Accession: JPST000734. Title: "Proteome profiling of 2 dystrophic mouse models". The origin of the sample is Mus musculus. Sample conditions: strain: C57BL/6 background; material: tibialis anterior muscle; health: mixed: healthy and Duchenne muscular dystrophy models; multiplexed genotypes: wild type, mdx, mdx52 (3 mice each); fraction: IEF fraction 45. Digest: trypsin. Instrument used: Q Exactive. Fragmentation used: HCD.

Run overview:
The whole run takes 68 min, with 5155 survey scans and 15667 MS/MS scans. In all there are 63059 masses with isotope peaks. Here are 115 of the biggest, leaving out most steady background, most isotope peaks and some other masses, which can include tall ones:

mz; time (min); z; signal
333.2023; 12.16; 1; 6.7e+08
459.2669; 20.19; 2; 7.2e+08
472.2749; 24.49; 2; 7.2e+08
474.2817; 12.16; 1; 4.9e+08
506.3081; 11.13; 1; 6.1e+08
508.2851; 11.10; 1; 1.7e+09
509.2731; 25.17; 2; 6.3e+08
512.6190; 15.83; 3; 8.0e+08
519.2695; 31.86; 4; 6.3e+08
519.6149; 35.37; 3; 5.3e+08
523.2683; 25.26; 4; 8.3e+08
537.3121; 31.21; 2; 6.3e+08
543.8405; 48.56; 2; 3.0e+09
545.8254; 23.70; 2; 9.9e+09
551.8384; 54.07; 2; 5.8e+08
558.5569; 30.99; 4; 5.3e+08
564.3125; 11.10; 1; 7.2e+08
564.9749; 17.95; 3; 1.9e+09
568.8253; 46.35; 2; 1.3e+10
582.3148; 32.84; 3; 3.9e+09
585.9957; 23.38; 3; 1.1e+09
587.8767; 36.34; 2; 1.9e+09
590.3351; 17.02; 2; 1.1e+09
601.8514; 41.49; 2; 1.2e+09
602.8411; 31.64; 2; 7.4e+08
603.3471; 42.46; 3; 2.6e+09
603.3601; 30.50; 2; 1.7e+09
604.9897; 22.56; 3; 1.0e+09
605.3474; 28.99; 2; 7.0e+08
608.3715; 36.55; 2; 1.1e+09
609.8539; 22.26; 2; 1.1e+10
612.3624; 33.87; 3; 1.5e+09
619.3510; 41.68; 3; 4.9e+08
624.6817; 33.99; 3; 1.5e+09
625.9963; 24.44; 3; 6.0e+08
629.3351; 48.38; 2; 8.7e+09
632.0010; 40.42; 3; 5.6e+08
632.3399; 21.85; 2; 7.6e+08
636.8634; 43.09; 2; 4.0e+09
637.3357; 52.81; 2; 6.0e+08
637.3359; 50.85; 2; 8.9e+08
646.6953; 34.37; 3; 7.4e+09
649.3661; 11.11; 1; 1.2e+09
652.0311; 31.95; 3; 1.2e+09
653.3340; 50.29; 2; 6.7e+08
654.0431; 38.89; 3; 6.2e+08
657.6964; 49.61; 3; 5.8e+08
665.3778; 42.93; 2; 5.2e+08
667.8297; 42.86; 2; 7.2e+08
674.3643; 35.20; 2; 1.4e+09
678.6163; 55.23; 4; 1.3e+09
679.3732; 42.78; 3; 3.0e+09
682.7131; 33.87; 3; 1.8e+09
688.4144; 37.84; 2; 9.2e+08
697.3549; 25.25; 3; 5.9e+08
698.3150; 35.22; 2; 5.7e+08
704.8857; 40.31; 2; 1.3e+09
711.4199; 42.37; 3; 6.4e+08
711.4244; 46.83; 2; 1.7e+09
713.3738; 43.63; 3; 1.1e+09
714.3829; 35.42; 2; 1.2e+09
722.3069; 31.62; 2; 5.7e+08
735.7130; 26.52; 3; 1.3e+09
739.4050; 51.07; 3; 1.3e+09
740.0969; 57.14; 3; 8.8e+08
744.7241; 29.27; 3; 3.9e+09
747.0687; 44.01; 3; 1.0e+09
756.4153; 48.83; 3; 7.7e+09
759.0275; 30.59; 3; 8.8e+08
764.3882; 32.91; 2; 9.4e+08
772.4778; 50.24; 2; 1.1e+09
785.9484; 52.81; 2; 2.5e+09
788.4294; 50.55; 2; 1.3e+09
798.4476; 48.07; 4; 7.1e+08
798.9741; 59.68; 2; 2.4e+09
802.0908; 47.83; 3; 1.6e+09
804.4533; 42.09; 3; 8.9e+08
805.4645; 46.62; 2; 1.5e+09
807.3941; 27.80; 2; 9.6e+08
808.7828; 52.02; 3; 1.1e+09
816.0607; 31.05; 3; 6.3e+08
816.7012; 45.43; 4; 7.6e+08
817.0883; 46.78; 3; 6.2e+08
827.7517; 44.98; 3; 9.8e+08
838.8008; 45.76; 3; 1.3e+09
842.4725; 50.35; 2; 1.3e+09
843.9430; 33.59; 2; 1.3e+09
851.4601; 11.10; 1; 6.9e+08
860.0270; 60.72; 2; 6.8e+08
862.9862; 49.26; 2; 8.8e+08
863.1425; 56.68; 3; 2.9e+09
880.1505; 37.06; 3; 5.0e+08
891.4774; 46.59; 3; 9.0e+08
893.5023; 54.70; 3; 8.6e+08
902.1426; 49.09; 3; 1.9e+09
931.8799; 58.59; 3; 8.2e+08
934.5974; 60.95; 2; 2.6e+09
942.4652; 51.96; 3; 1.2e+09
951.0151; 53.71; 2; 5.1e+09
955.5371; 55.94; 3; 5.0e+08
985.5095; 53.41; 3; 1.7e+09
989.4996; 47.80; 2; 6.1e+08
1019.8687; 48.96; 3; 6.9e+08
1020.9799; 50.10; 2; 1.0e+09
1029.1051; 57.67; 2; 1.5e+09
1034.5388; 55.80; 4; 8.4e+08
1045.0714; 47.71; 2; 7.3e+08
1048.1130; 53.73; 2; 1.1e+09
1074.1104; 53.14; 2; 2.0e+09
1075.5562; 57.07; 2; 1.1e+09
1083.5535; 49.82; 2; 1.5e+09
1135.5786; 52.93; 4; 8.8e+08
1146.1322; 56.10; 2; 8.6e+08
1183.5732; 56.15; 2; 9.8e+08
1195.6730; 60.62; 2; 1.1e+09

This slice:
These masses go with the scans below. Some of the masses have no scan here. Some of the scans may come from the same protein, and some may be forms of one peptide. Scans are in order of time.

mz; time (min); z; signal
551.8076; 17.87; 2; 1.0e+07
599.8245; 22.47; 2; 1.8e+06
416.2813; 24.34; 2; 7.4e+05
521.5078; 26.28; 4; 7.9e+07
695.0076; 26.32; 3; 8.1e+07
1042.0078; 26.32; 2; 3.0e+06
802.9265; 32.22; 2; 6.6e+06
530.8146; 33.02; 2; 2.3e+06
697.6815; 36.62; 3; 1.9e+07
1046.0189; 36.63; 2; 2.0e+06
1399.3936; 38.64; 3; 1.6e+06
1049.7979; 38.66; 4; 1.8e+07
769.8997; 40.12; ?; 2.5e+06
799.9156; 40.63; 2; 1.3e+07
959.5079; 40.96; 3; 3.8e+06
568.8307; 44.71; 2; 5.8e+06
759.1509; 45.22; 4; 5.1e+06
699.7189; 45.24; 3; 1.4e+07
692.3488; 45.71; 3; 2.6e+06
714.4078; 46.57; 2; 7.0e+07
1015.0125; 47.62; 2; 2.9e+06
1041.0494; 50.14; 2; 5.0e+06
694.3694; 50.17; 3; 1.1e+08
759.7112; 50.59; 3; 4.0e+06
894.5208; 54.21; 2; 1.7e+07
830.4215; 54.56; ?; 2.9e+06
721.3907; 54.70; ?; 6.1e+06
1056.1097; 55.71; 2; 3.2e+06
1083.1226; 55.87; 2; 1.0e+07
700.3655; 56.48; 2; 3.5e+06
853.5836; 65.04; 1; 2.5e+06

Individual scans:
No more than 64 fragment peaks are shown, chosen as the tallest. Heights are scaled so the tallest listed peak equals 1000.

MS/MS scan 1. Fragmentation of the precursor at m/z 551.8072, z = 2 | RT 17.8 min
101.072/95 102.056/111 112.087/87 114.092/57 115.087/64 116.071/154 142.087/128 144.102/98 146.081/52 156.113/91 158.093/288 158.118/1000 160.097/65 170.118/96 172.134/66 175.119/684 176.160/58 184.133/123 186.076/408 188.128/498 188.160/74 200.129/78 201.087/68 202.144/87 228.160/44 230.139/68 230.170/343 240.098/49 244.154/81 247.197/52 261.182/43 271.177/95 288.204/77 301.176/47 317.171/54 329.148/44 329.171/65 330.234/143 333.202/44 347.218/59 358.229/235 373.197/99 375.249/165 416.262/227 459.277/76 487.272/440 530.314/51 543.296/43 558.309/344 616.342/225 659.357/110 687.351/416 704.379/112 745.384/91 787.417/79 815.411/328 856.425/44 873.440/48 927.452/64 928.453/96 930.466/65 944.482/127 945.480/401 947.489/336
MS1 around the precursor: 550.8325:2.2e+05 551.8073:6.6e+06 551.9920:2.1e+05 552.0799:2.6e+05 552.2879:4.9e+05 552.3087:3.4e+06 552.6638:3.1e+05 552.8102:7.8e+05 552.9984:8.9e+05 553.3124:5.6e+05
Hits:
#1 (tmt)-QEAEQLR - 99%
Protein: Guanine nucleotide-binding protein G(I)/G(S)/G(T) subunit beta-2 (Gnb2, P62880) (or a close relative)
Annotated peaks: 101.07 Q immonium | 102.06 E immonium | 112.09 R-NH3 immonium | 158.09 y(1)-NH3 | 175.12 y(1) | 230.17 intact tag | 271.18 y(2)-NH3 | 288.20 y(2) | 329.15 AEQ internal | 330.23 a(1) | 358.23 b(1) | 373.20 y(6)++ | 416.26 y(3) | 459.28 a(2) | 487.27 b(2) | 530.31 a(3) | 543.30 precursor-NH3++ | 558.31 b(3) | 616.34 y(5) | 659.36 a(4) | 687.35 b(4) | 745.38 y(6) | 787.42 a(5) | 815.41 b(5)

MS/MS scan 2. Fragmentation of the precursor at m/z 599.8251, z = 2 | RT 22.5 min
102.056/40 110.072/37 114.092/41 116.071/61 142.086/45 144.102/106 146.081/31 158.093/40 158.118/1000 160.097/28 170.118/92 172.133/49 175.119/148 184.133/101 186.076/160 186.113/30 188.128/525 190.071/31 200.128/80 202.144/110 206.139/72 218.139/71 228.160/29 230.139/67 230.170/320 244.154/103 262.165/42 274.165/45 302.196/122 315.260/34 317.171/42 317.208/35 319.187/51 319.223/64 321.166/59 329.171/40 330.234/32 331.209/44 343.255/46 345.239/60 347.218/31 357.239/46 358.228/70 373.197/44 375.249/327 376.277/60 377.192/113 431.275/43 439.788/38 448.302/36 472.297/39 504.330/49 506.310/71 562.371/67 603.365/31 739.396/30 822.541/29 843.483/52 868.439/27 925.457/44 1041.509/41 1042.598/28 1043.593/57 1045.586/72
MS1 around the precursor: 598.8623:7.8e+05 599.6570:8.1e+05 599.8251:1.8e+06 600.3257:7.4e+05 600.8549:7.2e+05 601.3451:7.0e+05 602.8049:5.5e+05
Hits:
#1 (tmt)-IENH(ox)EGVR - 40%
Protein: Pyruvate kinase PKM (Pkm, P52480), if the peptide is right
Annotated peaks: 102.06 E immonium | 110.07 H immonium | 158.09 y(1)-NH3 | 175.12 y(1) | 230.17 intact tag | 315.26 a(1) | 331.21 y(3) | 343.26 b(1) | 472.30 b(2) | 739.40 b(4) | 868.44 b(5) | 925.46 b(6)

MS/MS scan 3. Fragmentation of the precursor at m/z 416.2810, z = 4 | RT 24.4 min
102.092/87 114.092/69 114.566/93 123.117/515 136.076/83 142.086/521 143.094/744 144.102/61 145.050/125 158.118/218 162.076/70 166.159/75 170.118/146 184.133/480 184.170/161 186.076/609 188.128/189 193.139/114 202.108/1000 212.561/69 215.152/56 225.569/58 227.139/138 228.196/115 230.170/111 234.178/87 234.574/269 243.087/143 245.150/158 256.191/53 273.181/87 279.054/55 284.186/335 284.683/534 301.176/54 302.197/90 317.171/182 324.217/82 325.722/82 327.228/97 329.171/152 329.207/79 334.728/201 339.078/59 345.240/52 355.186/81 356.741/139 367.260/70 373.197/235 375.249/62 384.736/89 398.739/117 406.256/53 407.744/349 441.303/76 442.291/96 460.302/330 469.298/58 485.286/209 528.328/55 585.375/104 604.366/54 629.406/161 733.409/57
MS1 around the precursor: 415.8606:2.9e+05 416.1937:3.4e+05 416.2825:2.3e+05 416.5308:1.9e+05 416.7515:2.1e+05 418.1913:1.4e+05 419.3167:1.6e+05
Hits: no reliable match

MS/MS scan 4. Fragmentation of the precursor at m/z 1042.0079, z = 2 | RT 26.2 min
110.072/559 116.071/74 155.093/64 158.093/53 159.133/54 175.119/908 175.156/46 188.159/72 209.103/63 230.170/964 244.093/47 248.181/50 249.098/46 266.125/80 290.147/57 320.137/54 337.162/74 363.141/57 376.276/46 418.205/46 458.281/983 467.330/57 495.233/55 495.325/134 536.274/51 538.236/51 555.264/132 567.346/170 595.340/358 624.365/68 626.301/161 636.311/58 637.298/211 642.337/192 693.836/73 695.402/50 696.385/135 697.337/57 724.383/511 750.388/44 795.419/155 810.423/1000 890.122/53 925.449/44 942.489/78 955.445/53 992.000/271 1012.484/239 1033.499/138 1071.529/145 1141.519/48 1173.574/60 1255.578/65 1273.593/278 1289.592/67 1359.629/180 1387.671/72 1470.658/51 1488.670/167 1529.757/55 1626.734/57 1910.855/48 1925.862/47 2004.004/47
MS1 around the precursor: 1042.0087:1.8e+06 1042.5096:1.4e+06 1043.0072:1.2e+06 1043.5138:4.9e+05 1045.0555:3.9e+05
Hits:
#1 (tmt)-K(succ)HEAFESDLAAHQDR - 90%
Protein: Alpha-actinin-2 (Actn2, Q9JI91) (or a close relative)
Annotated peaks: 110.07 H immonium | 158.09 y(1)-NH3 | 175.12 y(1) | 209.10 AH internal | 230.17 intact tag | 244.09 QD internal | 266.13 HQ internal | 290.15 y(2) | 337.16 AHQ internal | 418.21 y(3) | 458.28 b(1) | 538.24 y(4)-NH3 | 555.26 y(4) | 567.35 a(2) | 595.34 b(2) | 626.30 y(5) | 637.30 b(8)++ | 693.84 b(9)++ | 696.39 a(3) | 697.34 y(6) | 724.38 b(3) | 795.42 b(4) | 810.42 y(7) | 925.45 y(8) | 942.49 b(5) | 1012.48 y(9) | 1033.50 precursor-NH3++ | 1071.53 b(6) | 1141.52 y(10) | 1255.58 b(8)-H2O | 1273.59 b(8) | 1359.63 y(12) | 1470.66 y(13)-H2O | 1488.67 y(13)

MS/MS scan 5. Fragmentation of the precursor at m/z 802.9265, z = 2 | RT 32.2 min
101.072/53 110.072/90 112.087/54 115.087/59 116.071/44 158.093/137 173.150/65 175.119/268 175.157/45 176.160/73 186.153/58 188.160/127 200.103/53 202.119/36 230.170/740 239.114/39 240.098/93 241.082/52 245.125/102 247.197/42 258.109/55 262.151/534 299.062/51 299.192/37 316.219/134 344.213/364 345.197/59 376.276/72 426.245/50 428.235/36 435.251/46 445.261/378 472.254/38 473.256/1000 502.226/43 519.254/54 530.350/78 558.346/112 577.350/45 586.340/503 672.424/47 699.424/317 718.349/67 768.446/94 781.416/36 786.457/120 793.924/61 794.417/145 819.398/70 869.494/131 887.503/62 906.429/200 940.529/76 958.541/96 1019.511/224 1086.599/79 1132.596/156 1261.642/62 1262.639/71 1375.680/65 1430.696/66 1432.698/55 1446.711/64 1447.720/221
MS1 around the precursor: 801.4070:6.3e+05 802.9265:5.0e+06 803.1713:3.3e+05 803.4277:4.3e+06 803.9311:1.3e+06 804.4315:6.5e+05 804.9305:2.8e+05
Hits:
#1 (tmt)-NEILSTAQQESR - 99%
Protein: Interferon-induced very large GTPase 1 (Gvin1, Q80SU7)
Annotated peaks: 101.07 Q immonium | 112.09 R-NH3 immonium | 158.09 y(1)-NH3 | 175.12 y(1) | 200.10 AQ internal | 230.17 intact tag | 240.10 QE-H2O internal | 245.13 y(2)-NH3 | 258.11 QE internal | 262.15 y(2) | 316.22 a(1) | 344.21 b(1) | 445.26 a(2) | 473.26 b(2) | 502.23 y(4)-NH3 | 519.25 y(4) | 558.35 a(3) | 586.34 b(3) | 699.42 b(4) | 718.35 y(6) | 768.45 b(5)-H2O | 786.46 b(5) | 793.92 precursor-H2O++ | 794.42 precursor-NH3++ | 819.40 y(7) | 869.49 b(6)-H2O | 887.50 b(6) | 906.43 y(8) | 940.53 b(7)-H2O | 958.54 b(7) | 1019.51 y(9) | 1086.60 b(8) | 1132.60 y(10) | 1261.64 y(11) | 1262.64 y(11) isotope

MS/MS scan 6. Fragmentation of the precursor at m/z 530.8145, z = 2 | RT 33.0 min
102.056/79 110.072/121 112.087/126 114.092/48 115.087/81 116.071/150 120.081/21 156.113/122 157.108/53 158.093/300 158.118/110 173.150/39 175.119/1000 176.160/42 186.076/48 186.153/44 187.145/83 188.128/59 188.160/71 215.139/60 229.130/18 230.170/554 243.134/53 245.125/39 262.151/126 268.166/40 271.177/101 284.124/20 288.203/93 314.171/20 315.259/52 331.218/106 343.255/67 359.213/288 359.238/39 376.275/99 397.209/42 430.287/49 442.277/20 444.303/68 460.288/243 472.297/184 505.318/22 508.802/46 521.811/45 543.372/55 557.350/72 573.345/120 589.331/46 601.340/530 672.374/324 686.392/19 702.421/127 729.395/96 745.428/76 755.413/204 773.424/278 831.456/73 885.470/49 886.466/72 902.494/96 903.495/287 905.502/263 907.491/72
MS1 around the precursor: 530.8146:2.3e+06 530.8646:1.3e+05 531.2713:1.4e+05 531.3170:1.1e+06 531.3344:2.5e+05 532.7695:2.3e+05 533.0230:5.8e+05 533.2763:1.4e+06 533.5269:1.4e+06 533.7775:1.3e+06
Hits:
#1 (tmt)-ELEATLR - 98%
Protein: Zinc finger FYVE domain-containing protein 26 (Zfyve26, Q5DU37)
Annotated peaks: 102.06 E immonium | 112.09 R-NH3 immonium | 157.11 y(1)-H2O | 158.09 y(1)-NH3 | 175.12 y(1) | 187.15 TL-CO internal | 215.14 TL internal | 230.17 intact tag | 243.13 LE internal | 271.18 y(2)-NH3 | 288.20 y(2) | 314.17 LEA internal | 331.22 a(1) | 359.21 b(1) | 442.28 y(4)-H2O | 444.30 a(2) | 460.29 y(4) | 472.30 b(2) | 521.81 precursor-H2O++ | 573.35 a(3) | 589.33 y(5) | 601.34 b(3) | 672.37 b(4) | 702.42 y(6) | 745.43 a(5) | 755.41 b(5)-H2O | 773.42 b(5)

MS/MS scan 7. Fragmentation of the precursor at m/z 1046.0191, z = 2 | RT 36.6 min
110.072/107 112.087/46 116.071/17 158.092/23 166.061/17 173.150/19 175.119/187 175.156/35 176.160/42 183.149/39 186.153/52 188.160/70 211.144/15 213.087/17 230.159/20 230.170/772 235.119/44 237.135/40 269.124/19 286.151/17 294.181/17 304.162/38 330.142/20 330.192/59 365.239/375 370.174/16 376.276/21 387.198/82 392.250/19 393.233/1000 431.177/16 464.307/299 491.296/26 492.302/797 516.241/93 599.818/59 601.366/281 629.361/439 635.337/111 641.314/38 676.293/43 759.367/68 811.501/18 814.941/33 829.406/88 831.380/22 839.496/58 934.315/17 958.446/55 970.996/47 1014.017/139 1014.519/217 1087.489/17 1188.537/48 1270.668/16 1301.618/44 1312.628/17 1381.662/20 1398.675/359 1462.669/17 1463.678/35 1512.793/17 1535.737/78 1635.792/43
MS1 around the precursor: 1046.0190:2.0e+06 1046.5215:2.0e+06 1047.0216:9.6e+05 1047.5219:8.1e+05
Hits:
#1 (tmt)-YVHPLTEEAIEEM(ox)ER - 99%
Protein: Ferrochelatase, mitochondrial (Fech, P22315)
Annotated peaks: 110.07 H immonium | 112.09 R-NH3 immonium | 158.09 y(1)-NH3 | 175.12 y(1) | 183.15 PL-CO internal | 211.14 PL internal | 230.17 intact tag | 235.12 HP internal | 237.14 VH internal | 286.15 y(2)-H2O | 304.16 y(2) | 365.24 a(1) | 387.20 y(3)-CH4SO | 393.23 b(1) | 431.18 TEEA internal | 464.31 a(2) | 492.30 b(2) | 516.24 y(4)-CH4SO | 599.82 b(8)++ | 601.37 a(3) | 629.36 b(3) | 635.34 b(9)++ | 641.31 PLTEEA internal | 811.50 a(5) | 829.41 y(7)-CH4SO | 839.50 b(5) | 958.45 y(8)-CH4SO | 1014.02 precursor-CH4SO++ | 1014.52 precursor-CH4SO++ isotope | 1087.49 y(9)-CH4SO | 1188.54 y(10)-CH4SO | 1301.62 y(11)-CH4SO | 1398.68 y(12)-CH4SO | 1462.67 y(12) | 1535.74 y(13)-CH4SO

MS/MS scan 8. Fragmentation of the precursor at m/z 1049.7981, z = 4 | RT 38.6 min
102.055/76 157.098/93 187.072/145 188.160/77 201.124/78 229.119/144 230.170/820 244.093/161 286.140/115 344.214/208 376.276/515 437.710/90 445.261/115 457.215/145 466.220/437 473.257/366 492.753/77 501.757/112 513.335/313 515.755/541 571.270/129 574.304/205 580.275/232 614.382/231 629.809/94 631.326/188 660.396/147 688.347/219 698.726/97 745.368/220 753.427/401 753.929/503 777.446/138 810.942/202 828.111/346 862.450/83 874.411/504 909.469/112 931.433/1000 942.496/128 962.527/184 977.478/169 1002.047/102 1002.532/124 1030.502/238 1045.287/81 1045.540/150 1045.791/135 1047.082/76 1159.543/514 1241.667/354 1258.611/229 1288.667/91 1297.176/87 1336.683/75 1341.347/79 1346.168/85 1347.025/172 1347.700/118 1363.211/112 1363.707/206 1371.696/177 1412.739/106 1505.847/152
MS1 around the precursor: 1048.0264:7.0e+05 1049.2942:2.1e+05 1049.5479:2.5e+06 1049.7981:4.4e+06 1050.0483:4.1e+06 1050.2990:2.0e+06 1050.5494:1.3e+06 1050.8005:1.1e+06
Hits:
#1 (tmt)-NETGGGEGVEVLVNEPYEK(tmt)DDGEK(tmt)GQYTHK(tmt) isolated at M+1 - 98%
Protein: Phosphatidylinositol transfer protein alpha isoform (Pitpna, P53810)
Annotated peaks: 102.06 E immonium | 157.10 GV internal | 187.07 GE internal | 201.12 VE-CO internal | 229.12 VE internal | 230.17 intact tag | 244.09 NE internal | 286.14 EGV internal | 344.21 b(1) | 376.28 y(1) | 445.26 a(2) | 473.26 b(2) | 513.34 y(2) | 574.30 b(3) | 614.38 y(3) | 631.33 b(4) | 660.40 y(7)++ | 688.35 b(5) | 745.37 b(6) | 753.43 y(9)++ | 753.93 y(9)++ isotope | 777.45 y(4) | 810.94 y(10)++ | 828.11 y(15)+++ | 862.45 PYEK(tmt)D internal | 874.41 b(7) | 931.43 b(8) | 962.53 y(6) | 977.48 PYEK(tmt)DD internal | 1030.50 b(9) | 1045.29 precursor-NH3++++ | 1045.54 precursor-NH3++++ isotope | 1045.79 precursor-NH3++++ 2nd isotope | 1047.08 y(12)++ | 1159.54 b(10) | 1241.67 y(15)++ | 1258.61 b(11) | 1297.18 y(16)-H2O++ | 1363.21 y(17)++ | 1363.71 y(17)++ isotope | 1371.70 b(12) | 1412.74 y(18)++ | 1505.85 y(9)

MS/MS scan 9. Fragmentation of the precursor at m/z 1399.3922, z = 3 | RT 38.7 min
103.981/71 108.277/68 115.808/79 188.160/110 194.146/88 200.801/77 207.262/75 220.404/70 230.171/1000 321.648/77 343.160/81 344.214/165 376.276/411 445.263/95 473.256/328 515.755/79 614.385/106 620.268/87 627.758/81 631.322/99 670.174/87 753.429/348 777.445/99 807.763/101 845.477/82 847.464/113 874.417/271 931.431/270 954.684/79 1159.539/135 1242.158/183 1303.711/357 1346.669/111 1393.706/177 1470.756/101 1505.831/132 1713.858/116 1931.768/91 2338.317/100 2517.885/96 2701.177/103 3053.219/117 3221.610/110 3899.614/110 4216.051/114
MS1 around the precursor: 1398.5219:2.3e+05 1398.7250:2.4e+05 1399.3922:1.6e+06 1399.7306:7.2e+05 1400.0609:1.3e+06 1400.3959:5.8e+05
Hits:
#1 (tmt)-NETGGGEGVEVLVNEPYEK(tmt)DDGEK(tmt)GQYTHK(tmt) isolated at M+1 - 85%
Protein: Phosphatidylinositol transfer protein alpha isoform (Pitpna, P53810)
Annotated peaks: 230.17 intact tag | 343.16 VNE internal | 344.21 b(1) | 376.28 y(1) | 445.26 a(2) | 473.26 b(2) | 614.39 y(3) | 631.32 b(4) | 753.43 y(9)++ | 777.45 y(4) | 874.42 b(7) | 931.43 b(8) | 1159.54 b(10) | 1470.76 b(13) | 1505.83 y(9) | 1713.86 b(15)

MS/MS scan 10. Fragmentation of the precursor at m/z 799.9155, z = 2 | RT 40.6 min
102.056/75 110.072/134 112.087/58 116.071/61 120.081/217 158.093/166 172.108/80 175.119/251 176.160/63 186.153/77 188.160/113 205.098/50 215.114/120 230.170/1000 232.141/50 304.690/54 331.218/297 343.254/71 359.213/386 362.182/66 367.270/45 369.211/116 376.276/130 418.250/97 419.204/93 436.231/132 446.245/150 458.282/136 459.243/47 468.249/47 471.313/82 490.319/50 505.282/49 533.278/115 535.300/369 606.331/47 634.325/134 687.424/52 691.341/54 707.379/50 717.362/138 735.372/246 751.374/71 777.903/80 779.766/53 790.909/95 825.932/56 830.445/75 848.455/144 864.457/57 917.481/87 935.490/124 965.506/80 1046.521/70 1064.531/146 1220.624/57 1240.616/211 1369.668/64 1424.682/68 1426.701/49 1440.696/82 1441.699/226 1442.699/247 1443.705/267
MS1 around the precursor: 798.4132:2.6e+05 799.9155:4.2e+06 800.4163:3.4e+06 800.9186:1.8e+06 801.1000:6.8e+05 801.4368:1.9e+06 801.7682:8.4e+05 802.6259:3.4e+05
Hits:
#1 (tmt)-ESSTTLSEVGFGR - 99%
Protein: Uncharacterized protein C4orf54 homolog (E0CYV9)
Annotated peaks: 102.06 E immonium | 112.09 R-NH3 immonium | 120.08 F immonium | 158.09 y(1)-NH3 | 175.12 y(1) | 205.10 GF internal | 215.11 y(2)-NH3 | 230.17 intact tag | 232.14 y(2) | 331.22 a(1) | 359.21 b(1) | 362.18 y(3)-NH3 | 418.25 a(2) | 419.20 y(4)-NH3 | 436.23 y(4) | 446.25 b(2) | 505.28 a(3) | 533.28 b(3) | 535.30 y(5) | 606.33 a(4) | 634.33 b(4) | 707.38 a(5) | 717.36 b(5)-H2O | 735.37 b(5) | 751.37 y(7) | 790.91 precursor-H2O++ | 830.45 b(6)-H2O | 848.46 b(6) | 864.46 y(8) | 917.48 b(7)-H2O | 935.49 b(7) | 965.51 y(9) | 1046.52 b(8)-H2O | 1064.53 b(8) | 1220.62 b(10) | 1240.62 y(12)

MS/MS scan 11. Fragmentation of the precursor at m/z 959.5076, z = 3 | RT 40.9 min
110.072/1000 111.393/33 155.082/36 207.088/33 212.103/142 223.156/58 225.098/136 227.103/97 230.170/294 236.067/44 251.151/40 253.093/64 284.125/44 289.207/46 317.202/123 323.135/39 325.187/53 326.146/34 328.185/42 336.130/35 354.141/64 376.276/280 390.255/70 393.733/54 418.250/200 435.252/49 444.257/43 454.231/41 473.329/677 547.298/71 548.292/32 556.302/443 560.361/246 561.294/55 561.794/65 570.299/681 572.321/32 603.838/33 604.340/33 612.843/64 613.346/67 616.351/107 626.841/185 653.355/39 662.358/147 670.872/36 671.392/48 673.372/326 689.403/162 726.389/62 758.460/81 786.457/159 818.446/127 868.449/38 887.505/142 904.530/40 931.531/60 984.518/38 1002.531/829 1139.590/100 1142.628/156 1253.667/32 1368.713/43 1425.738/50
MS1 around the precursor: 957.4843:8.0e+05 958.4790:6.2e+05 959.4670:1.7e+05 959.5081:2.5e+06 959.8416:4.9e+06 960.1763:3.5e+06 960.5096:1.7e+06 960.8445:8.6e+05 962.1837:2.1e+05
Hits:
#1 (tmt)-STPTGITDHIAQGPEPNLEESPK(tmt) - 99%
Protein: OCIA domain-containing protein 1 (Ociad1, Q9CRD0)
Annotated peaks: 110.07 H immonium | 155.08 GP internal | 212.10 PN internal | 223.16 HI-CO internal | 225.10 DH-CO internal | 227.10 PE internal | 230.17 intact tag | 251.15 HI internal | 253.09 DH internal | 284.13 GPE internal | 289.21 a(1) | 317.20 b(1) | 325.19 PNL internal | 336.13 TDH-H2O internal | 354.14 TDH internal | 376.28 y(1) | 390.26 a(2) | 418.25 b(2) | 454.23 EPNL internal | 473.33 y(2) | 560.36 y(3) | 561.29 b(9)-H2O++ | 561.79 b(9)-H2O++ isotope | 570.30 b(9)++ | 616.35 b(4) | 626.84 b(10)++ | 653.36 b(11)-H2O++ | 662.36 b(11)++ | 671.39 y(4)-H2O | 673.37 b(5) | 689.40 y(4) | 726.39 b(12)++ | 758.46 a(6) | 786.46 b(6) | 818.45 y(5) | 887.51 b(7) | 931.53 y(6) | 984.52 b(8)-H2O | 1002.53 b(8) | 1139.59 b(9) | 1142.63 y(8) | 1253.67 y(9)-H2O | 1368.71 y(10) | 1425.74 y(11)

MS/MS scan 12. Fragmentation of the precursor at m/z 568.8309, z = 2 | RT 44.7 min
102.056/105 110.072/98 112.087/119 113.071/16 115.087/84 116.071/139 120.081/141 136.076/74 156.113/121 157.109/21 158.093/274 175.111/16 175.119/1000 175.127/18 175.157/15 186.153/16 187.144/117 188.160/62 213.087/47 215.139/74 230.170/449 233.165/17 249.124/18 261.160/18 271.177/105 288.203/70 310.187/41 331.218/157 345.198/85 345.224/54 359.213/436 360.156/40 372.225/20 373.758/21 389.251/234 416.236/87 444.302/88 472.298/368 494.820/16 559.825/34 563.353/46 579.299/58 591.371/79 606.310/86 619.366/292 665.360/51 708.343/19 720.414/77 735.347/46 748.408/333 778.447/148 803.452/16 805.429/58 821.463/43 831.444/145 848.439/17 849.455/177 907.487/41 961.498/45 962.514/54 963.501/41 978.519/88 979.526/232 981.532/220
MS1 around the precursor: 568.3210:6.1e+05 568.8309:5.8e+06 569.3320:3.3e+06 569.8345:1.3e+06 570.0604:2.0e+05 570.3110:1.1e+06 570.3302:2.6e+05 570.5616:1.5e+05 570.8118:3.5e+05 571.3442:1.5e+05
Hits:
#1 (tmt)-EIFETLR - 99%
Protein: Protein PBDC1 (Pbdc1, Q9D0B6)
Annotated peaks: 102.06 E immonium | 112.09 R-NH3 immonium | 120.08 F immonium | 157.11 y(1)-H2O | 158.09 y(1)-NH3 | 175.12 y(1) | 187.14 TL-CO internal | 215.14 TL internal | 230.17 intact tag | 233.17 IF-CO internal | 261.16 IF internal | 271.18 y(2)-NH3 | 288.20 y(2) | 331.22 a(1) | 359.21 b(1) | 372.23 y(3)-NH3 | 389.25 y(3) | 444.30 a(2) | 472.30 b(2) | 559.83 precursor-H2O++ | 591.37 a(3) | 619.37 b(3) | 665.36 y(5) | 720.41 a(4) | 748.41 b(4) | 778.45 y(6) | 821.46 a(5) | 831.44 b(5)-H2O | 849.46 b(5)

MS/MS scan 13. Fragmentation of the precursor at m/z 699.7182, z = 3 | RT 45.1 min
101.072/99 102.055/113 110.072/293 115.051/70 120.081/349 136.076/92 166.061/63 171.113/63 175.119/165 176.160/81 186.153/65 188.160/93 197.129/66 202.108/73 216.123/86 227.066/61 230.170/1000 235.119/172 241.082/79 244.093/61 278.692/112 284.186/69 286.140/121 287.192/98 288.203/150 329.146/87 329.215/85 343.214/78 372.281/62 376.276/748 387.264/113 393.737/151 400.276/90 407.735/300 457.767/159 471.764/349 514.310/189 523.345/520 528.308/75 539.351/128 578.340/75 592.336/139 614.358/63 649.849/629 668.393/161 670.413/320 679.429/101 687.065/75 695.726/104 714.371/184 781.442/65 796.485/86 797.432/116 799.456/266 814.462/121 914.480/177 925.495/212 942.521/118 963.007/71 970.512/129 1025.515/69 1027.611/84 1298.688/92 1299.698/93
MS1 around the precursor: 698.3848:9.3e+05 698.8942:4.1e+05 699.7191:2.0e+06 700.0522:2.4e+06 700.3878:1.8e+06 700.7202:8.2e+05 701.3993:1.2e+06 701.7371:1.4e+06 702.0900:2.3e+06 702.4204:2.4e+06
Hits:
#1 (tmt)-GLREEQIQDEFFK(tmt) - 99%
Protein: Damage-control phosphatase ARMT1 (Armt1, A6H630)
Annotated peaks: 101.07 Q immonium | 102.06 E immonium | 120.08 F immonium | 230.17 intact tag | 244.09 QD internal | 278.69 b(3)++ | 287.19 b(1) | 343.21 b(4)++ | 372.28 a(2) | 376.28 y(1) | 400.28 b(2) | 407.74 b(5)++ | 471.76 b(6)++ | 523.35 y(2) | 528.31 b(7)++ | 539.35 b(3)-NH3 | 592.34 b(8)++ | 649.85 b(9)++ | 668.39 b(4)-NH3 | 670.41 y(3) | 714.37 b(10)++ | 781.44 y(4)-H2O | 797.43 b(5)-NH3 | 799.46 y(4) | 814.46 b(5) | 914.48 y(5) | 925.50 b(6)-NH3 | 942.52 b(6) | 1025.52 y(6)-NH3 | 1298.69 b(9) | 1299.70 b(9) isotope

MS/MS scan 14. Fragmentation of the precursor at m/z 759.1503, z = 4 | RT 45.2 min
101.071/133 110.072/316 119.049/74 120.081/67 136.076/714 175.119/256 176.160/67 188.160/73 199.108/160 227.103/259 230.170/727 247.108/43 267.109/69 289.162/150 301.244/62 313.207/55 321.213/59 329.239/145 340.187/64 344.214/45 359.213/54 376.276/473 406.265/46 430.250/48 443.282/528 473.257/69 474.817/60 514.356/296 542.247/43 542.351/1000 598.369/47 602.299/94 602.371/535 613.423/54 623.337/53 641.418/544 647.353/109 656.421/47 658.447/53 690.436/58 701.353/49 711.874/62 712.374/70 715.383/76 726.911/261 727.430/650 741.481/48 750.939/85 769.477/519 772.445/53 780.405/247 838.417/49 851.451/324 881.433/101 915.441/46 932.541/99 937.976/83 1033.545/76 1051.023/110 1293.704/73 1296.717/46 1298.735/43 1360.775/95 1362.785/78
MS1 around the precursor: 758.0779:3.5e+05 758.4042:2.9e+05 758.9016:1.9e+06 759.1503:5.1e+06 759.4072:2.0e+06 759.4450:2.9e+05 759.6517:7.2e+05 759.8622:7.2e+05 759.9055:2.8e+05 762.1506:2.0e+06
Hits:
#1 (tmt)-VNVVQYPELSDHEFIEEK(tmt)ENR isolated at M+1 - 99%
Protein: Anaphase-promoting complex subunit 1 (Anapc1, P53995)
Annotated peaks: 101.07 Q immonium | 110.07 H immonium | 120.08 F immonium | 136.08 Y immonium | 175.12 y(1) | 199.11 PE-CO internal | 227.10 PE internal | 230.17 intact tag | 267.11 HE internal | 289.16 y(2) | 301.24 a(1) | 329.24 b(1) | 340.19 PEL internal | 443.28 b(2) | 514.36 a(3) | 542.25 PELSD internal | 542.35 b(3) | 613.42 a(4) | 641.42 b(4) | 647.35 y(8)++ | 711.87 y(9)++ | 712.37 y(9)++ isotope | 741.48 a(5) | 769.48 b(5) | 780.41 y(10)++ | 881.43 y(12)++ | 932.54 b(6) | 937.98 y(13)++ | 1033.55 y(6) | 1051.02 y(15)++ | 1293.70 y(8)

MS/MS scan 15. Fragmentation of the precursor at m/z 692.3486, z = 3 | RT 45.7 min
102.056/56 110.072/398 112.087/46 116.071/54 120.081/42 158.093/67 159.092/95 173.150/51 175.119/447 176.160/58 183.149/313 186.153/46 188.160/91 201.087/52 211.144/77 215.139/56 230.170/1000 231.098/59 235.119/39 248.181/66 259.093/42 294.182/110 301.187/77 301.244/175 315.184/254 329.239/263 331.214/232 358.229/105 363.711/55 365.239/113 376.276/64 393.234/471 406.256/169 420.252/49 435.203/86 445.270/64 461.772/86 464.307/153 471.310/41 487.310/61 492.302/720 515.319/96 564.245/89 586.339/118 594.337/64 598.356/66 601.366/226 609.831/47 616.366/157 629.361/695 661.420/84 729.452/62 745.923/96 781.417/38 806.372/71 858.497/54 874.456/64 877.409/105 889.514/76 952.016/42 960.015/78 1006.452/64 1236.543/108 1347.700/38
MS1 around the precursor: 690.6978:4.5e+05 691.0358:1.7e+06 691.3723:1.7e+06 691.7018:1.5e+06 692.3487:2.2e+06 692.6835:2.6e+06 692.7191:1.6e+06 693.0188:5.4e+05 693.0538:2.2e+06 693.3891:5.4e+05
Compared with scan 7, the neutral mass is about 16.00 Da lighter. Shared peaks include scan 7's b(1), b(2), b(3) and y(1).
Hits:
#1 (tmt)-YVHPLTEEAIEEMER - 99%
Protein: Ferrochelatase, mitochondrial (Fech, P22315)
Annotated peaks: 102.06 E immonium | 110.07 H immonium | 112.09 R-NH3 immonium | 158.09 y(1)-NH3 | 175.12 y(1) | 183.15 PL-CO internal | 201.09 EA internal | 211.14 PL internal | 215.14 LT internal | 230.17 intact tag | 231.10 TE internal | 235.12 HP internal | 259.09 EE internal | 315.18 b(3)++ | 363.71 b(4)++ | 365.24 a(1) | 393.23 b(1) | 420.25 b(5)++ | 435.20 y(3) | 461.77 b(6)-H2O++ | 464.31 a(2) | 492.30 b(2) | 564.25 y(4) | 601.37 a(3) | 629.36 b(3) | 806.37 y(6) | 877.41 y(7) | 1006.45 y(8) | 1236.54 y(10)

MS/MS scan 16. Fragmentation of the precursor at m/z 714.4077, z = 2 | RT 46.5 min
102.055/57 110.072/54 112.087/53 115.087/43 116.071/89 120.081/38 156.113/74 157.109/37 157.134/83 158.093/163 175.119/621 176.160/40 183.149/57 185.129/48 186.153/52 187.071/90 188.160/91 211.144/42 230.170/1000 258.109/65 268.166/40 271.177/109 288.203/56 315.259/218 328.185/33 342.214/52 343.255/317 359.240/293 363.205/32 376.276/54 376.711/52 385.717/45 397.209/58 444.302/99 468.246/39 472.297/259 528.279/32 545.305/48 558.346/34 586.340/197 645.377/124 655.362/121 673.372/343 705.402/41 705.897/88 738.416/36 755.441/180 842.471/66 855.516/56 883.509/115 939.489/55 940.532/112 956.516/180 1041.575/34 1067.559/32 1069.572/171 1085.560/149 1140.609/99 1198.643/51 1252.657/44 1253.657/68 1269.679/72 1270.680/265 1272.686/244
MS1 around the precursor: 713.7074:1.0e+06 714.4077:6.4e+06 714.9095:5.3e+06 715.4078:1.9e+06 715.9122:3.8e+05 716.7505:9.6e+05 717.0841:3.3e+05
Hits:
#1 (tmt)-LENSPLGEALR - 99%
Protein: OCIA domain-containing protein 1 (Ociad1, Q9CRD0)
Annotated peaks: 102.06 E immonium | 112.09 R-NH3 immonium | 157.11 y(1)-H2O | 157.13 AL-CO internal | 158.09 y(1)-NH3 | 175.12 y(1) | 183.15 PL-CO internal | 185.13 AL internal | 187.07 GE internal | 211.14 PL internal | 230.17 intact tag | 258.11 GEA internal | 268.17 PLG internal | 271.18 y(2)-NH3 | 288.20 y(2) | 315.26 a(1) | 342.21 y(3)-NH3 | 343.26 b(1) | 359.24 y(3) | 397.21 PLGE internal | 444.30 a(2) | 468.25 PLGEA internal | 472.30 b(2) | 528.28 y(5)-NH3 | 545.31 y(5) | 558.35 a(3) | 586.34 b(3) | 645.38 a(4) | 655.36 b(4)-H2O | 673.37 b(4) | 705.40 precursor-H2O++ | 705.90 precursor-NH3++ | 738.42 y(7)-NH3 | 755.44 y(7) | 842.47 y(8) | 855.52 a(6) | 883.51 b(6) | 939.49 y(9)-NH3 | 940.53 b(7) | 956.52 y(9) | 1041.58 a(8) | 1069.57 b(8) | 1085.56 y(10) | 1140.61 b(9)

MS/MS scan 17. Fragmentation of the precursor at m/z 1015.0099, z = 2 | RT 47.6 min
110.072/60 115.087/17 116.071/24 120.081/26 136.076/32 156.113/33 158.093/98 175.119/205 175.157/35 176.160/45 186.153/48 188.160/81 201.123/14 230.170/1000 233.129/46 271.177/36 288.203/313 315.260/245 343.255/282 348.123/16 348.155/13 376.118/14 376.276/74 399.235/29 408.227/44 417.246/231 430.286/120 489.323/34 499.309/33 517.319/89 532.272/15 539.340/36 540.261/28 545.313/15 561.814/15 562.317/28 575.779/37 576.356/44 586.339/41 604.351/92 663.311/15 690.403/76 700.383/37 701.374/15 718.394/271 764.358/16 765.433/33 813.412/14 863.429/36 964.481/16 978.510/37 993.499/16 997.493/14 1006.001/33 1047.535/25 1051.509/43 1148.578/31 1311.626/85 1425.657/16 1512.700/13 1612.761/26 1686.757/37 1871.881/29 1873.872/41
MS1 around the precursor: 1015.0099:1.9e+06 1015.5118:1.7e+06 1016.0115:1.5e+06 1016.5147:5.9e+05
Hits:
#1 (tmt)-ISSSNPYSTVTMDELR - 99%
Protein: Alpha-actinin-2 (Actn2, Q9JI91)
Annotated peaks: 136.08 Y immonium | 158.09 y(1)-NH3 | 175.12 y(1) | 201.12 TV internal | 230.17 intact tag | 271.18 y(2)-NH3 | 288.20 y(2) | 315.26 a(1) | 343.26 b(1) | 348.12 TMD internal | 348.16 PYS internal | 376.12 MDE internal | 399.24 y(3)-H2O | 417.25 y(3) | 430.29 b(2) | 489.32 a(3) | 499.31 b(3)-H2O | 517.32 b(3) | 532.27 y(4) | 576.36 a(4) | 586.34 b(4)-H2O | 604.35 b(4) | 663.31 y(5) | 690.40 a(5) | 700.38 b(5)-H2O | 701.37 b(5)-NH3 | 718.39 b(5) | 764.36 y(6) | 863.43 y(7) | 964.48 y(8) | 978.51 b(7) | 1006.00 precursor-H2O++ | 1047.54 b(8)-H2O | 1051.51 y(9) | 1148.58 b(9)-H2O | 1311.63 y(11) | 1425.66 y(12) | 1512.70 y(13) | 1612.76 b(13) | 1686.76 y(15)

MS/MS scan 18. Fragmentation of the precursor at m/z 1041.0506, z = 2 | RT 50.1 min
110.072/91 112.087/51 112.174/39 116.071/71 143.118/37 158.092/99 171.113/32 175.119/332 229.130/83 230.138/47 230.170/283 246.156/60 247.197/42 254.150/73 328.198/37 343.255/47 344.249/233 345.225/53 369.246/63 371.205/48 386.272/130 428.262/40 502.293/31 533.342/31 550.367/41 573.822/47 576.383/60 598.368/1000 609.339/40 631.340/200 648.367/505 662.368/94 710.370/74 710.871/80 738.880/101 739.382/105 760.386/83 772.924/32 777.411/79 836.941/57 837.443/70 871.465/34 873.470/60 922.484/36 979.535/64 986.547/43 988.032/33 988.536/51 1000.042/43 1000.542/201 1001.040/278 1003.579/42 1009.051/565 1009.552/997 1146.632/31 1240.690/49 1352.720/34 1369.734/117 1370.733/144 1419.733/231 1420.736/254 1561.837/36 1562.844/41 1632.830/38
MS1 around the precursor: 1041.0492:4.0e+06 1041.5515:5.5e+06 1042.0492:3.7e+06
Hits:
#1 (tmt)-RFDEILE(me)ASDGIM(ox)VAR - 90%
Protein: Pyruvate kinase PKM (Pkm, P52480)
Annotated peaks: 112.09 R-NH3 immonium | 158.09 y(1)-NH3 | 175.12 y(1) | 229.13 y(2)-NH3 | 230.17 intact tag | 246.16 y(2) | 328.20 y(3)-NH3 | 345.23 y(3) | 386.27 b(1) | 428.26 y(4)-CH4SO | 533.34 b(2) | 598.37 y(6)-CH4SO | 609.34 b(8)++ | 631.34 b(3)-NH3 | 648.37 b(3) | 662.37 y(6) | 710.37 b(10)++ | 710.87 b(10)++ isotope | 738.88 b(11)++ | 739.38 b(11)++ isotope | 760.39 b(4)-NH3 | 777.41 b(4) | 871.47 y(9)-CH4SO | 873.47 b(5)-NH3 | 986.55 b(6)-NH3 | 1003.58 b(6) | 1009.05 precursor-CH4SO++ | 1009.55 precursor-CH4SO++ isotope | 1146.63 b(7) | 1240.69 y(12)-CH4SO | 1369.73 y(13)-CH4SO | 1370.73 y(13)-CH4SO isotope | 1419.73 b(10) | 1420.74 b(10) isotope

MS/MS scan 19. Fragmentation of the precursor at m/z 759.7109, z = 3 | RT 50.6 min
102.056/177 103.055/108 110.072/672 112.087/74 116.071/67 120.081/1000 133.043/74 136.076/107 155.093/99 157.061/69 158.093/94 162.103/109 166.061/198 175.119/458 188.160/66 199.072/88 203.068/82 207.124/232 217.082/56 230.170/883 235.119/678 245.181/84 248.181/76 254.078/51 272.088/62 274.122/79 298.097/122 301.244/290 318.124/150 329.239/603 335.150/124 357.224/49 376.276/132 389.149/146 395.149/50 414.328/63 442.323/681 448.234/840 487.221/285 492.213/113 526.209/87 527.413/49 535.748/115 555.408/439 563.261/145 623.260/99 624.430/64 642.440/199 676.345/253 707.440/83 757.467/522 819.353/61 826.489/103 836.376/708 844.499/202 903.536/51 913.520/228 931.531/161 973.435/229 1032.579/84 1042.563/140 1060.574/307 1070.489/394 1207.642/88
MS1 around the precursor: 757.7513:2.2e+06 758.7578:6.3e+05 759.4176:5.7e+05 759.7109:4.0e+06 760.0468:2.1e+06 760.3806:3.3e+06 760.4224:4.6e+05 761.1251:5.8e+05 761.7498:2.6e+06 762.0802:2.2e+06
Hits:
#1 (tmt)-VILSDSSEFPHC(cam)LDIC(cam)R - 99%
Protein: Histone-arginine methyltransferase METTL23 (Mettl23, A2AA28)
Annotated peaks: 102.06 E immonium | 110.07 H immonium | 112.09 R-NH3 immonium | 120.08 F immonium | 133.04 C(cam) immonium | 158.09 y(1)-NH3 | 175.12 y(1) | 199.07 SE-H2O internal | 203.07 SD internal | 207.12 PH-CO internal | 217.08 SE internal | 230.17 intact tag | 235.12 PH internal | 274.12 C(cam)L internal | 298.10 HC(cam) internal | 301.24 a(1) | 318.12 y(2)-NH3 | 329.24 b(1) | 335.15 y(2) | 389.15 C(cam)LD internal | 395.15 PHC(cam) internal | 414.33 a(2) | 442.32 b(2) | 448.23 y(3) | 487.22 y(7)++ | 526.21 HC(cam)LD internal | 527.41 a(3) | 535.75 y(8)++ | 555.41 b(3) | 563.26 y(4) | 623.26 PHC(cam)LD internal | 624.43 b(4)-H2O | 642.44 b(4) | 676.35 y(5) | 757.47 b(5) | 819.35 y(6)-NH3 | 826.49 b(6)-H2O | 836.38 y(6) | 844.50 b(6) | 903.54 a(7) | 913.52 b(7)-H2O | 931.53 b(7) | 973.44 y(7) | 1032.58 a(8) | 1042.56 b(8)-H2O | 1060.57 b(8) | 1070.49 y(8) | 1207.64 b(9)

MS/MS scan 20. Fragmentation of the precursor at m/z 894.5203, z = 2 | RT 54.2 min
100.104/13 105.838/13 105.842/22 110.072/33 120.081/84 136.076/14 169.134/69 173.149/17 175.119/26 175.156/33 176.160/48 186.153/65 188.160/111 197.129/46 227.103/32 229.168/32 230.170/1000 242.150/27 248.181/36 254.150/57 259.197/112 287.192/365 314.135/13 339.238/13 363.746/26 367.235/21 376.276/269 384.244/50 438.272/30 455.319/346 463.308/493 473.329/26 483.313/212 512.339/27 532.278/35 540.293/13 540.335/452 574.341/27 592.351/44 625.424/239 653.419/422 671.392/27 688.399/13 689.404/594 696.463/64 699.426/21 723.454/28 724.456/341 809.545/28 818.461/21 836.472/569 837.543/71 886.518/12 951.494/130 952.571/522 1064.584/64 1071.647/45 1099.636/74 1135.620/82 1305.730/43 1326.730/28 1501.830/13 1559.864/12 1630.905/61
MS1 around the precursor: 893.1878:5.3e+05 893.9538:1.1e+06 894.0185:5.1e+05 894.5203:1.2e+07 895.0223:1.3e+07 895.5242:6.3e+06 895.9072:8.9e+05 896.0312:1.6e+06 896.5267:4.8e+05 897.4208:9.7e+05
Hits:
#1 (tmt)-GPVGLAIDFPESK(tmt) - 99%
Protein: Prolow-density lipoprotein receptor-related protein 1 (Lrp1, Q91ZX7)
Annotated peaks: 120.08 F immonium | 169.13 PV-CO internal | 197.13 PV internal | 227.10 PE internal | 230.17 intact tag | 242.15 GLA internal | 254.15 PVG internal | 259.20 a(1) | 287.19 b(1) | 314.14 PES internal | 367.24 PVGL internal | 376.28 y(1) | 384.24 b(2) | 438.27 PVGLA internal | 455.32 a(3) | 463.31 y(2) | 483.31 b(3) | 512.34 a(4) | 540.34 b(4) | 574.34 y(3)-H2O | 592.35 y(3) | 625.42 a(5) | 653.42 b(5) | 671.39 y(4)-H2O | 689.40 y(4) | 696.46 a(6) | 724.46 b(6) | 809.55 a(7) | 818.46 y(5)-H2O | 836.47 y(5) | 837.54 b(7) | 951.49 y(6) | 952.57 b(8) | 1064.58 y(7) | 1071.65 a(9) | 1099.64 b(9) | 1135.62 y(8) | 1305.73 y(10)

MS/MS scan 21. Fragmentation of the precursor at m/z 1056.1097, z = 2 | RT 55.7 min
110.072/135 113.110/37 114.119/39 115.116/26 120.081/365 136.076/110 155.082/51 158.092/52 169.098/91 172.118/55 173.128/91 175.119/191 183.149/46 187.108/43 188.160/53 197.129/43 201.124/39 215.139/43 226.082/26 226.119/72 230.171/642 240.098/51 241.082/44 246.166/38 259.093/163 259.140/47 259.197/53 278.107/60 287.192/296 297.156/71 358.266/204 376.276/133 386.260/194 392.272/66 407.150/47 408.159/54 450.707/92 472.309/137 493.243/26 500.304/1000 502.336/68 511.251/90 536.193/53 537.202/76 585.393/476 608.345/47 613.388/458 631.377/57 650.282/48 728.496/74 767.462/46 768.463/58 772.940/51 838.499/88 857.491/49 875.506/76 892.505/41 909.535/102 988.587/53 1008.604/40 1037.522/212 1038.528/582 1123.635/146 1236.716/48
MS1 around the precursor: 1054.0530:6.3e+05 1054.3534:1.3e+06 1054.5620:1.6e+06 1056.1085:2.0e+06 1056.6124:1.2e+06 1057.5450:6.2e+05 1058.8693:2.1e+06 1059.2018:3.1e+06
Hits: no reliable match

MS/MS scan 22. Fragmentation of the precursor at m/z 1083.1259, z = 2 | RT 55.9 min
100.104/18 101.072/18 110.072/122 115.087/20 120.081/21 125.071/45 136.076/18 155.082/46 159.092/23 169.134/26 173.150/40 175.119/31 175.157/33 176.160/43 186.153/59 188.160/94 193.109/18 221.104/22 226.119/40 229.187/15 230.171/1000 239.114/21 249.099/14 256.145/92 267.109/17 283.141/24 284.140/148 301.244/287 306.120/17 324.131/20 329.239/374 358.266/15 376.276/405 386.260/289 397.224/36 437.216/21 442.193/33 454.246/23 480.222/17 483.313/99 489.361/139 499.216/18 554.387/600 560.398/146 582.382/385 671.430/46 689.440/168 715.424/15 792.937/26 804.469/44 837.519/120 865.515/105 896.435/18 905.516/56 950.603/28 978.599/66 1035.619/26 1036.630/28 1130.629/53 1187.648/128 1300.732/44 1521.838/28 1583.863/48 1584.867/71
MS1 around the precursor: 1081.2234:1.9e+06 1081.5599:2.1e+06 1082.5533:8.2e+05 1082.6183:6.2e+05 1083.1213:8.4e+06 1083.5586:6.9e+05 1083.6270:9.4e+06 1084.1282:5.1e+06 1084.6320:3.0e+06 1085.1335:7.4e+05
Hits:
#1 (tmt)-VGPVPWLGPQTDEAIK(tmt) - 99%
Protein: Ferrochelatase, mitochondrial (Fech, P22315)
Annotated peaks: 101.07 Q immonium | 155.08 GP internal | 159.09 W immonium | 226.12 PQ internal | 230.17 intact tag | 256.15 PW-CO internal | 283.14 GPQ internal | 284.14 PW internal | 301.24 a(1) | 329.24 b(1) | 358.27 a(2) | 376.28 y(1) | 386.26 b(2) | 397.22 PWL internal | 442.19 PQTD internal | 454.25 PWLG internal | 483.31 b(3) | 489.36 y(2) | 554.39 a(4) | 560.40 y(3) | 582.38 b(4) | 671.43 y(4)-H2O | 689.44 y(4) | 804.47 y(5) | 837.52 a(6) | 865.52 b(6) | 905.52 y(6) | 950.60 a(7) | 978.60 b(7) | 1035.62 b(8) | 1036.63 b(8) isotope | 1130.63 y(8) | 1187.65 y(9) | 1300.73 y(10) | 1583.86 y(12) | 1584.87 y(12) isotope

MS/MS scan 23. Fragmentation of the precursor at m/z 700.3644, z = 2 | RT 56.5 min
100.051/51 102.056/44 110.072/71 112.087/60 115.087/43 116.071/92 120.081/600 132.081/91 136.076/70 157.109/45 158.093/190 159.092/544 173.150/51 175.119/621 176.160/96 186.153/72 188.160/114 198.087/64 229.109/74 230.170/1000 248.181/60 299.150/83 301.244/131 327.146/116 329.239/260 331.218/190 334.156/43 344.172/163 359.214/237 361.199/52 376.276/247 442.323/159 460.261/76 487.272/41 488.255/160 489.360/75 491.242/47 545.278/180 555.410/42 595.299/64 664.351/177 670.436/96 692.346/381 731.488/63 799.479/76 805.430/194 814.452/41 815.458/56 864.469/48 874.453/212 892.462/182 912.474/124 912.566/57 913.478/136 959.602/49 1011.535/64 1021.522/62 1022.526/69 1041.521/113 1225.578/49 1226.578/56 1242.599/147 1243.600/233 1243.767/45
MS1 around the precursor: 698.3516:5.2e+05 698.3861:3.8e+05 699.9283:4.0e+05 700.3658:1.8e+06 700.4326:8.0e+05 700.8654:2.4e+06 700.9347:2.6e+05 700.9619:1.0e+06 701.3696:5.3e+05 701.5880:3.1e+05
Hits:
#1 (tmt)-EQ(deam)GFLSFWR - 99%
Protein: ADP/ATP translocase 1 (Slc25a4, P48962)
Annotated peaks: 102.06 E immonium | 112.09 R-NH3 immonium | 120.08 F immonium | 157.11 y(1)-H2O | 158.09 y(1)-NH3 | 159.09 W immonium | 175.12 y(1) | 230.17 intact tag | 331.22 a(1) | 334.16 FW internal | 344.17 y(2)-NH3 | 359.21 b(1) | 361.20 y(2) | 460.26 a(2) | 488.26 b(2) | 491.24 y(3)-NH3 | 545.28 b(3) | 595.30 y(4) | 664.35 a(4) | 692.35 b(4) | 805.43 b(5) | 864.47 a(6) | 874.45 b(6)-H2O | 892.46 b(6) | 912.47 y(7) | 913.48 y(7) isotope | 1021.52 b(7)-H2O | 1022.53 b(7)-H2O isotope | 1041.52 y(8)

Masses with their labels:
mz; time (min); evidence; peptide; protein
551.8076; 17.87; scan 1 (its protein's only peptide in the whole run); (tmt)-QEAEQLR; Gnb2 (or a close relative) (rests on one peptide)
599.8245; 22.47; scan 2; (tmt)-IENH(ox)EGVR (only a guess); Pkm, if the peptide is right
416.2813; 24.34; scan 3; no label; -
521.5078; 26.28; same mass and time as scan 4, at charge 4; (tmt)-K(succ)HEAFESDLAAHQDR; Actn2 (or a close relative)
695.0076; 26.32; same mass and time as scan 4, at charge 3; (tmt)-K(succ)HEAFESDLAAHQDR; Actn2 (or a close relative)
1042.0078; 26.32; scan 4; (tmt)-K(succ)HEAFESDLAAHQDR; Actn2 (or a close relative)
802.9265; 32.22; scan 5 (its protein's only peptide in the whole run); (tmt)-NEILSTAQQESR; Gvin1 (rests on one peptide)
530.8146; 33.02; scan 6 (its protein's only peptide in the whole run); (tmt)-ELEATLR; Zfyve26 (rests on one peptide)
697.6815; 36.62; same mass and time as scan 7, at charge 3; (tmt)-YVHPLTEEAIEEM(ox)ER; Fech
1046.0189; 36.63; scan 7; (tmt)-YVHPLTEEAIEEM(ox)ER; Fech
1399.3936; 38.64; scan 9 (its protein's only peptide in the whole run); (tmt)-NETGGGEGVEVLVNEPYEK(tmt)DDGEK(tmt)GQYTHK(tmt) isolated at M+1; Pitpna (rests on one peptide)
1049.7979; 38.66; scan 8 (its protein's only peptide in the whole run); (tmt)-NETGGGEGVEVLVNEPYEK(tmt)DDGEK(tmt)GQYTHK(tmt) isolated at M+1; Pitpna (rests on one peptide)
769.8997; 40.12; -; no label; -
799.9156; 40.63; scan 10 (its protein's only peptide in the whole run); (tmt)-ESSTTLSEVGFGR; Uncharacterized protein C4orf54 homolog (E0CYV9) (rests on one peptide)
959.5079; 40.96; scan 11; (tmt)-STPTGITDHIAQGPEPNLEESPK(tmt); Ociad1
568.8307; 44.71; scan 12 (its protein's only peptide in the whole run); (tmt)-EIFETLR; Pbdc1 (rests on one peptide)
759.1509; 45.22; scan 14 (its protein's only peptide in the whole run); (tmt)-VNVVQYPELSDHEFIEEK(tmt)ENR isolated at M+1; Anapc1 (rests on one peptide)
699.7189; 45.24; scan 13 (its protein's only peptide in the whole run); (tmt)-GLREEQIQDEFFK(tmt); Armt1 (rests on one peptide)
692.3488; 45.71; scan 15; (tmt)-YVHPLTEEAIEEMER; Fech
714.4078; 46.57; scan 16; (tmt)-LENSPLGEALR; Ociad1
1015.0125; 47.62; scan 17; (tmt)-ISSSNPYSTVTMDELR; Actn2
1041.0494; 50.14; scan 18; (tmt)-RFDEILE(me)ASDGIM(ox)VAR; Pkm
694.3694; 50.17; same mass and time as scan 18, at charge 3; (tmt)-RFDEILE(me)ASDGIM(ox)VAR; Pkm
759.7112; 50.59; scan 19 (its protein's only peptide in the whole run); (tmt)-VILSDSSEFPHC(cam)LDIC(cam)R; Mettl23 (rests on one peptide)
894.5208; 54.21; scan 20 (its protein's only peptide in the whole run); (tmt)-GPVGLAIDFPESK(tmt); Lrp1 (rests on one peptide)
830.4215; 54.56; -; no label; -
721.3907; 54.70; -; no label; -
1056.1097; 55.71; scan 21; no label; -
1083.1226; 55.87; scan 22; (tmt)-VGPVPWLGPQTDEAIK(tmt); Fech
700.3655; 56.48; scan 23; (tmt)-EQ(deam)GFLSFWR; Slc25a4
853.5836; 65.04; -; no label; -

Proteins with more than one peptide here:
- Scans 4 and 17: 2 peptides of Alpha-actinin-2 (Actn2, Q9JI91). These scans cover residues 443-457 and 593-608 of its 894 residues. 1 of the peptides could also come from a close relative.
- Scans 7, 15 and 22: 2 peptides of Ferrochelatase, mitochondrial (Fech, P22315). These scans cover residues 164-178 and 304-319 of its 422 residues.
- Scans 11 and 16: 2 peptides of OCIA domain-containing protein 1 (Ociad1, Q9CRD0). These scans cover residues 105-115 and 173-195 of its 247 residues.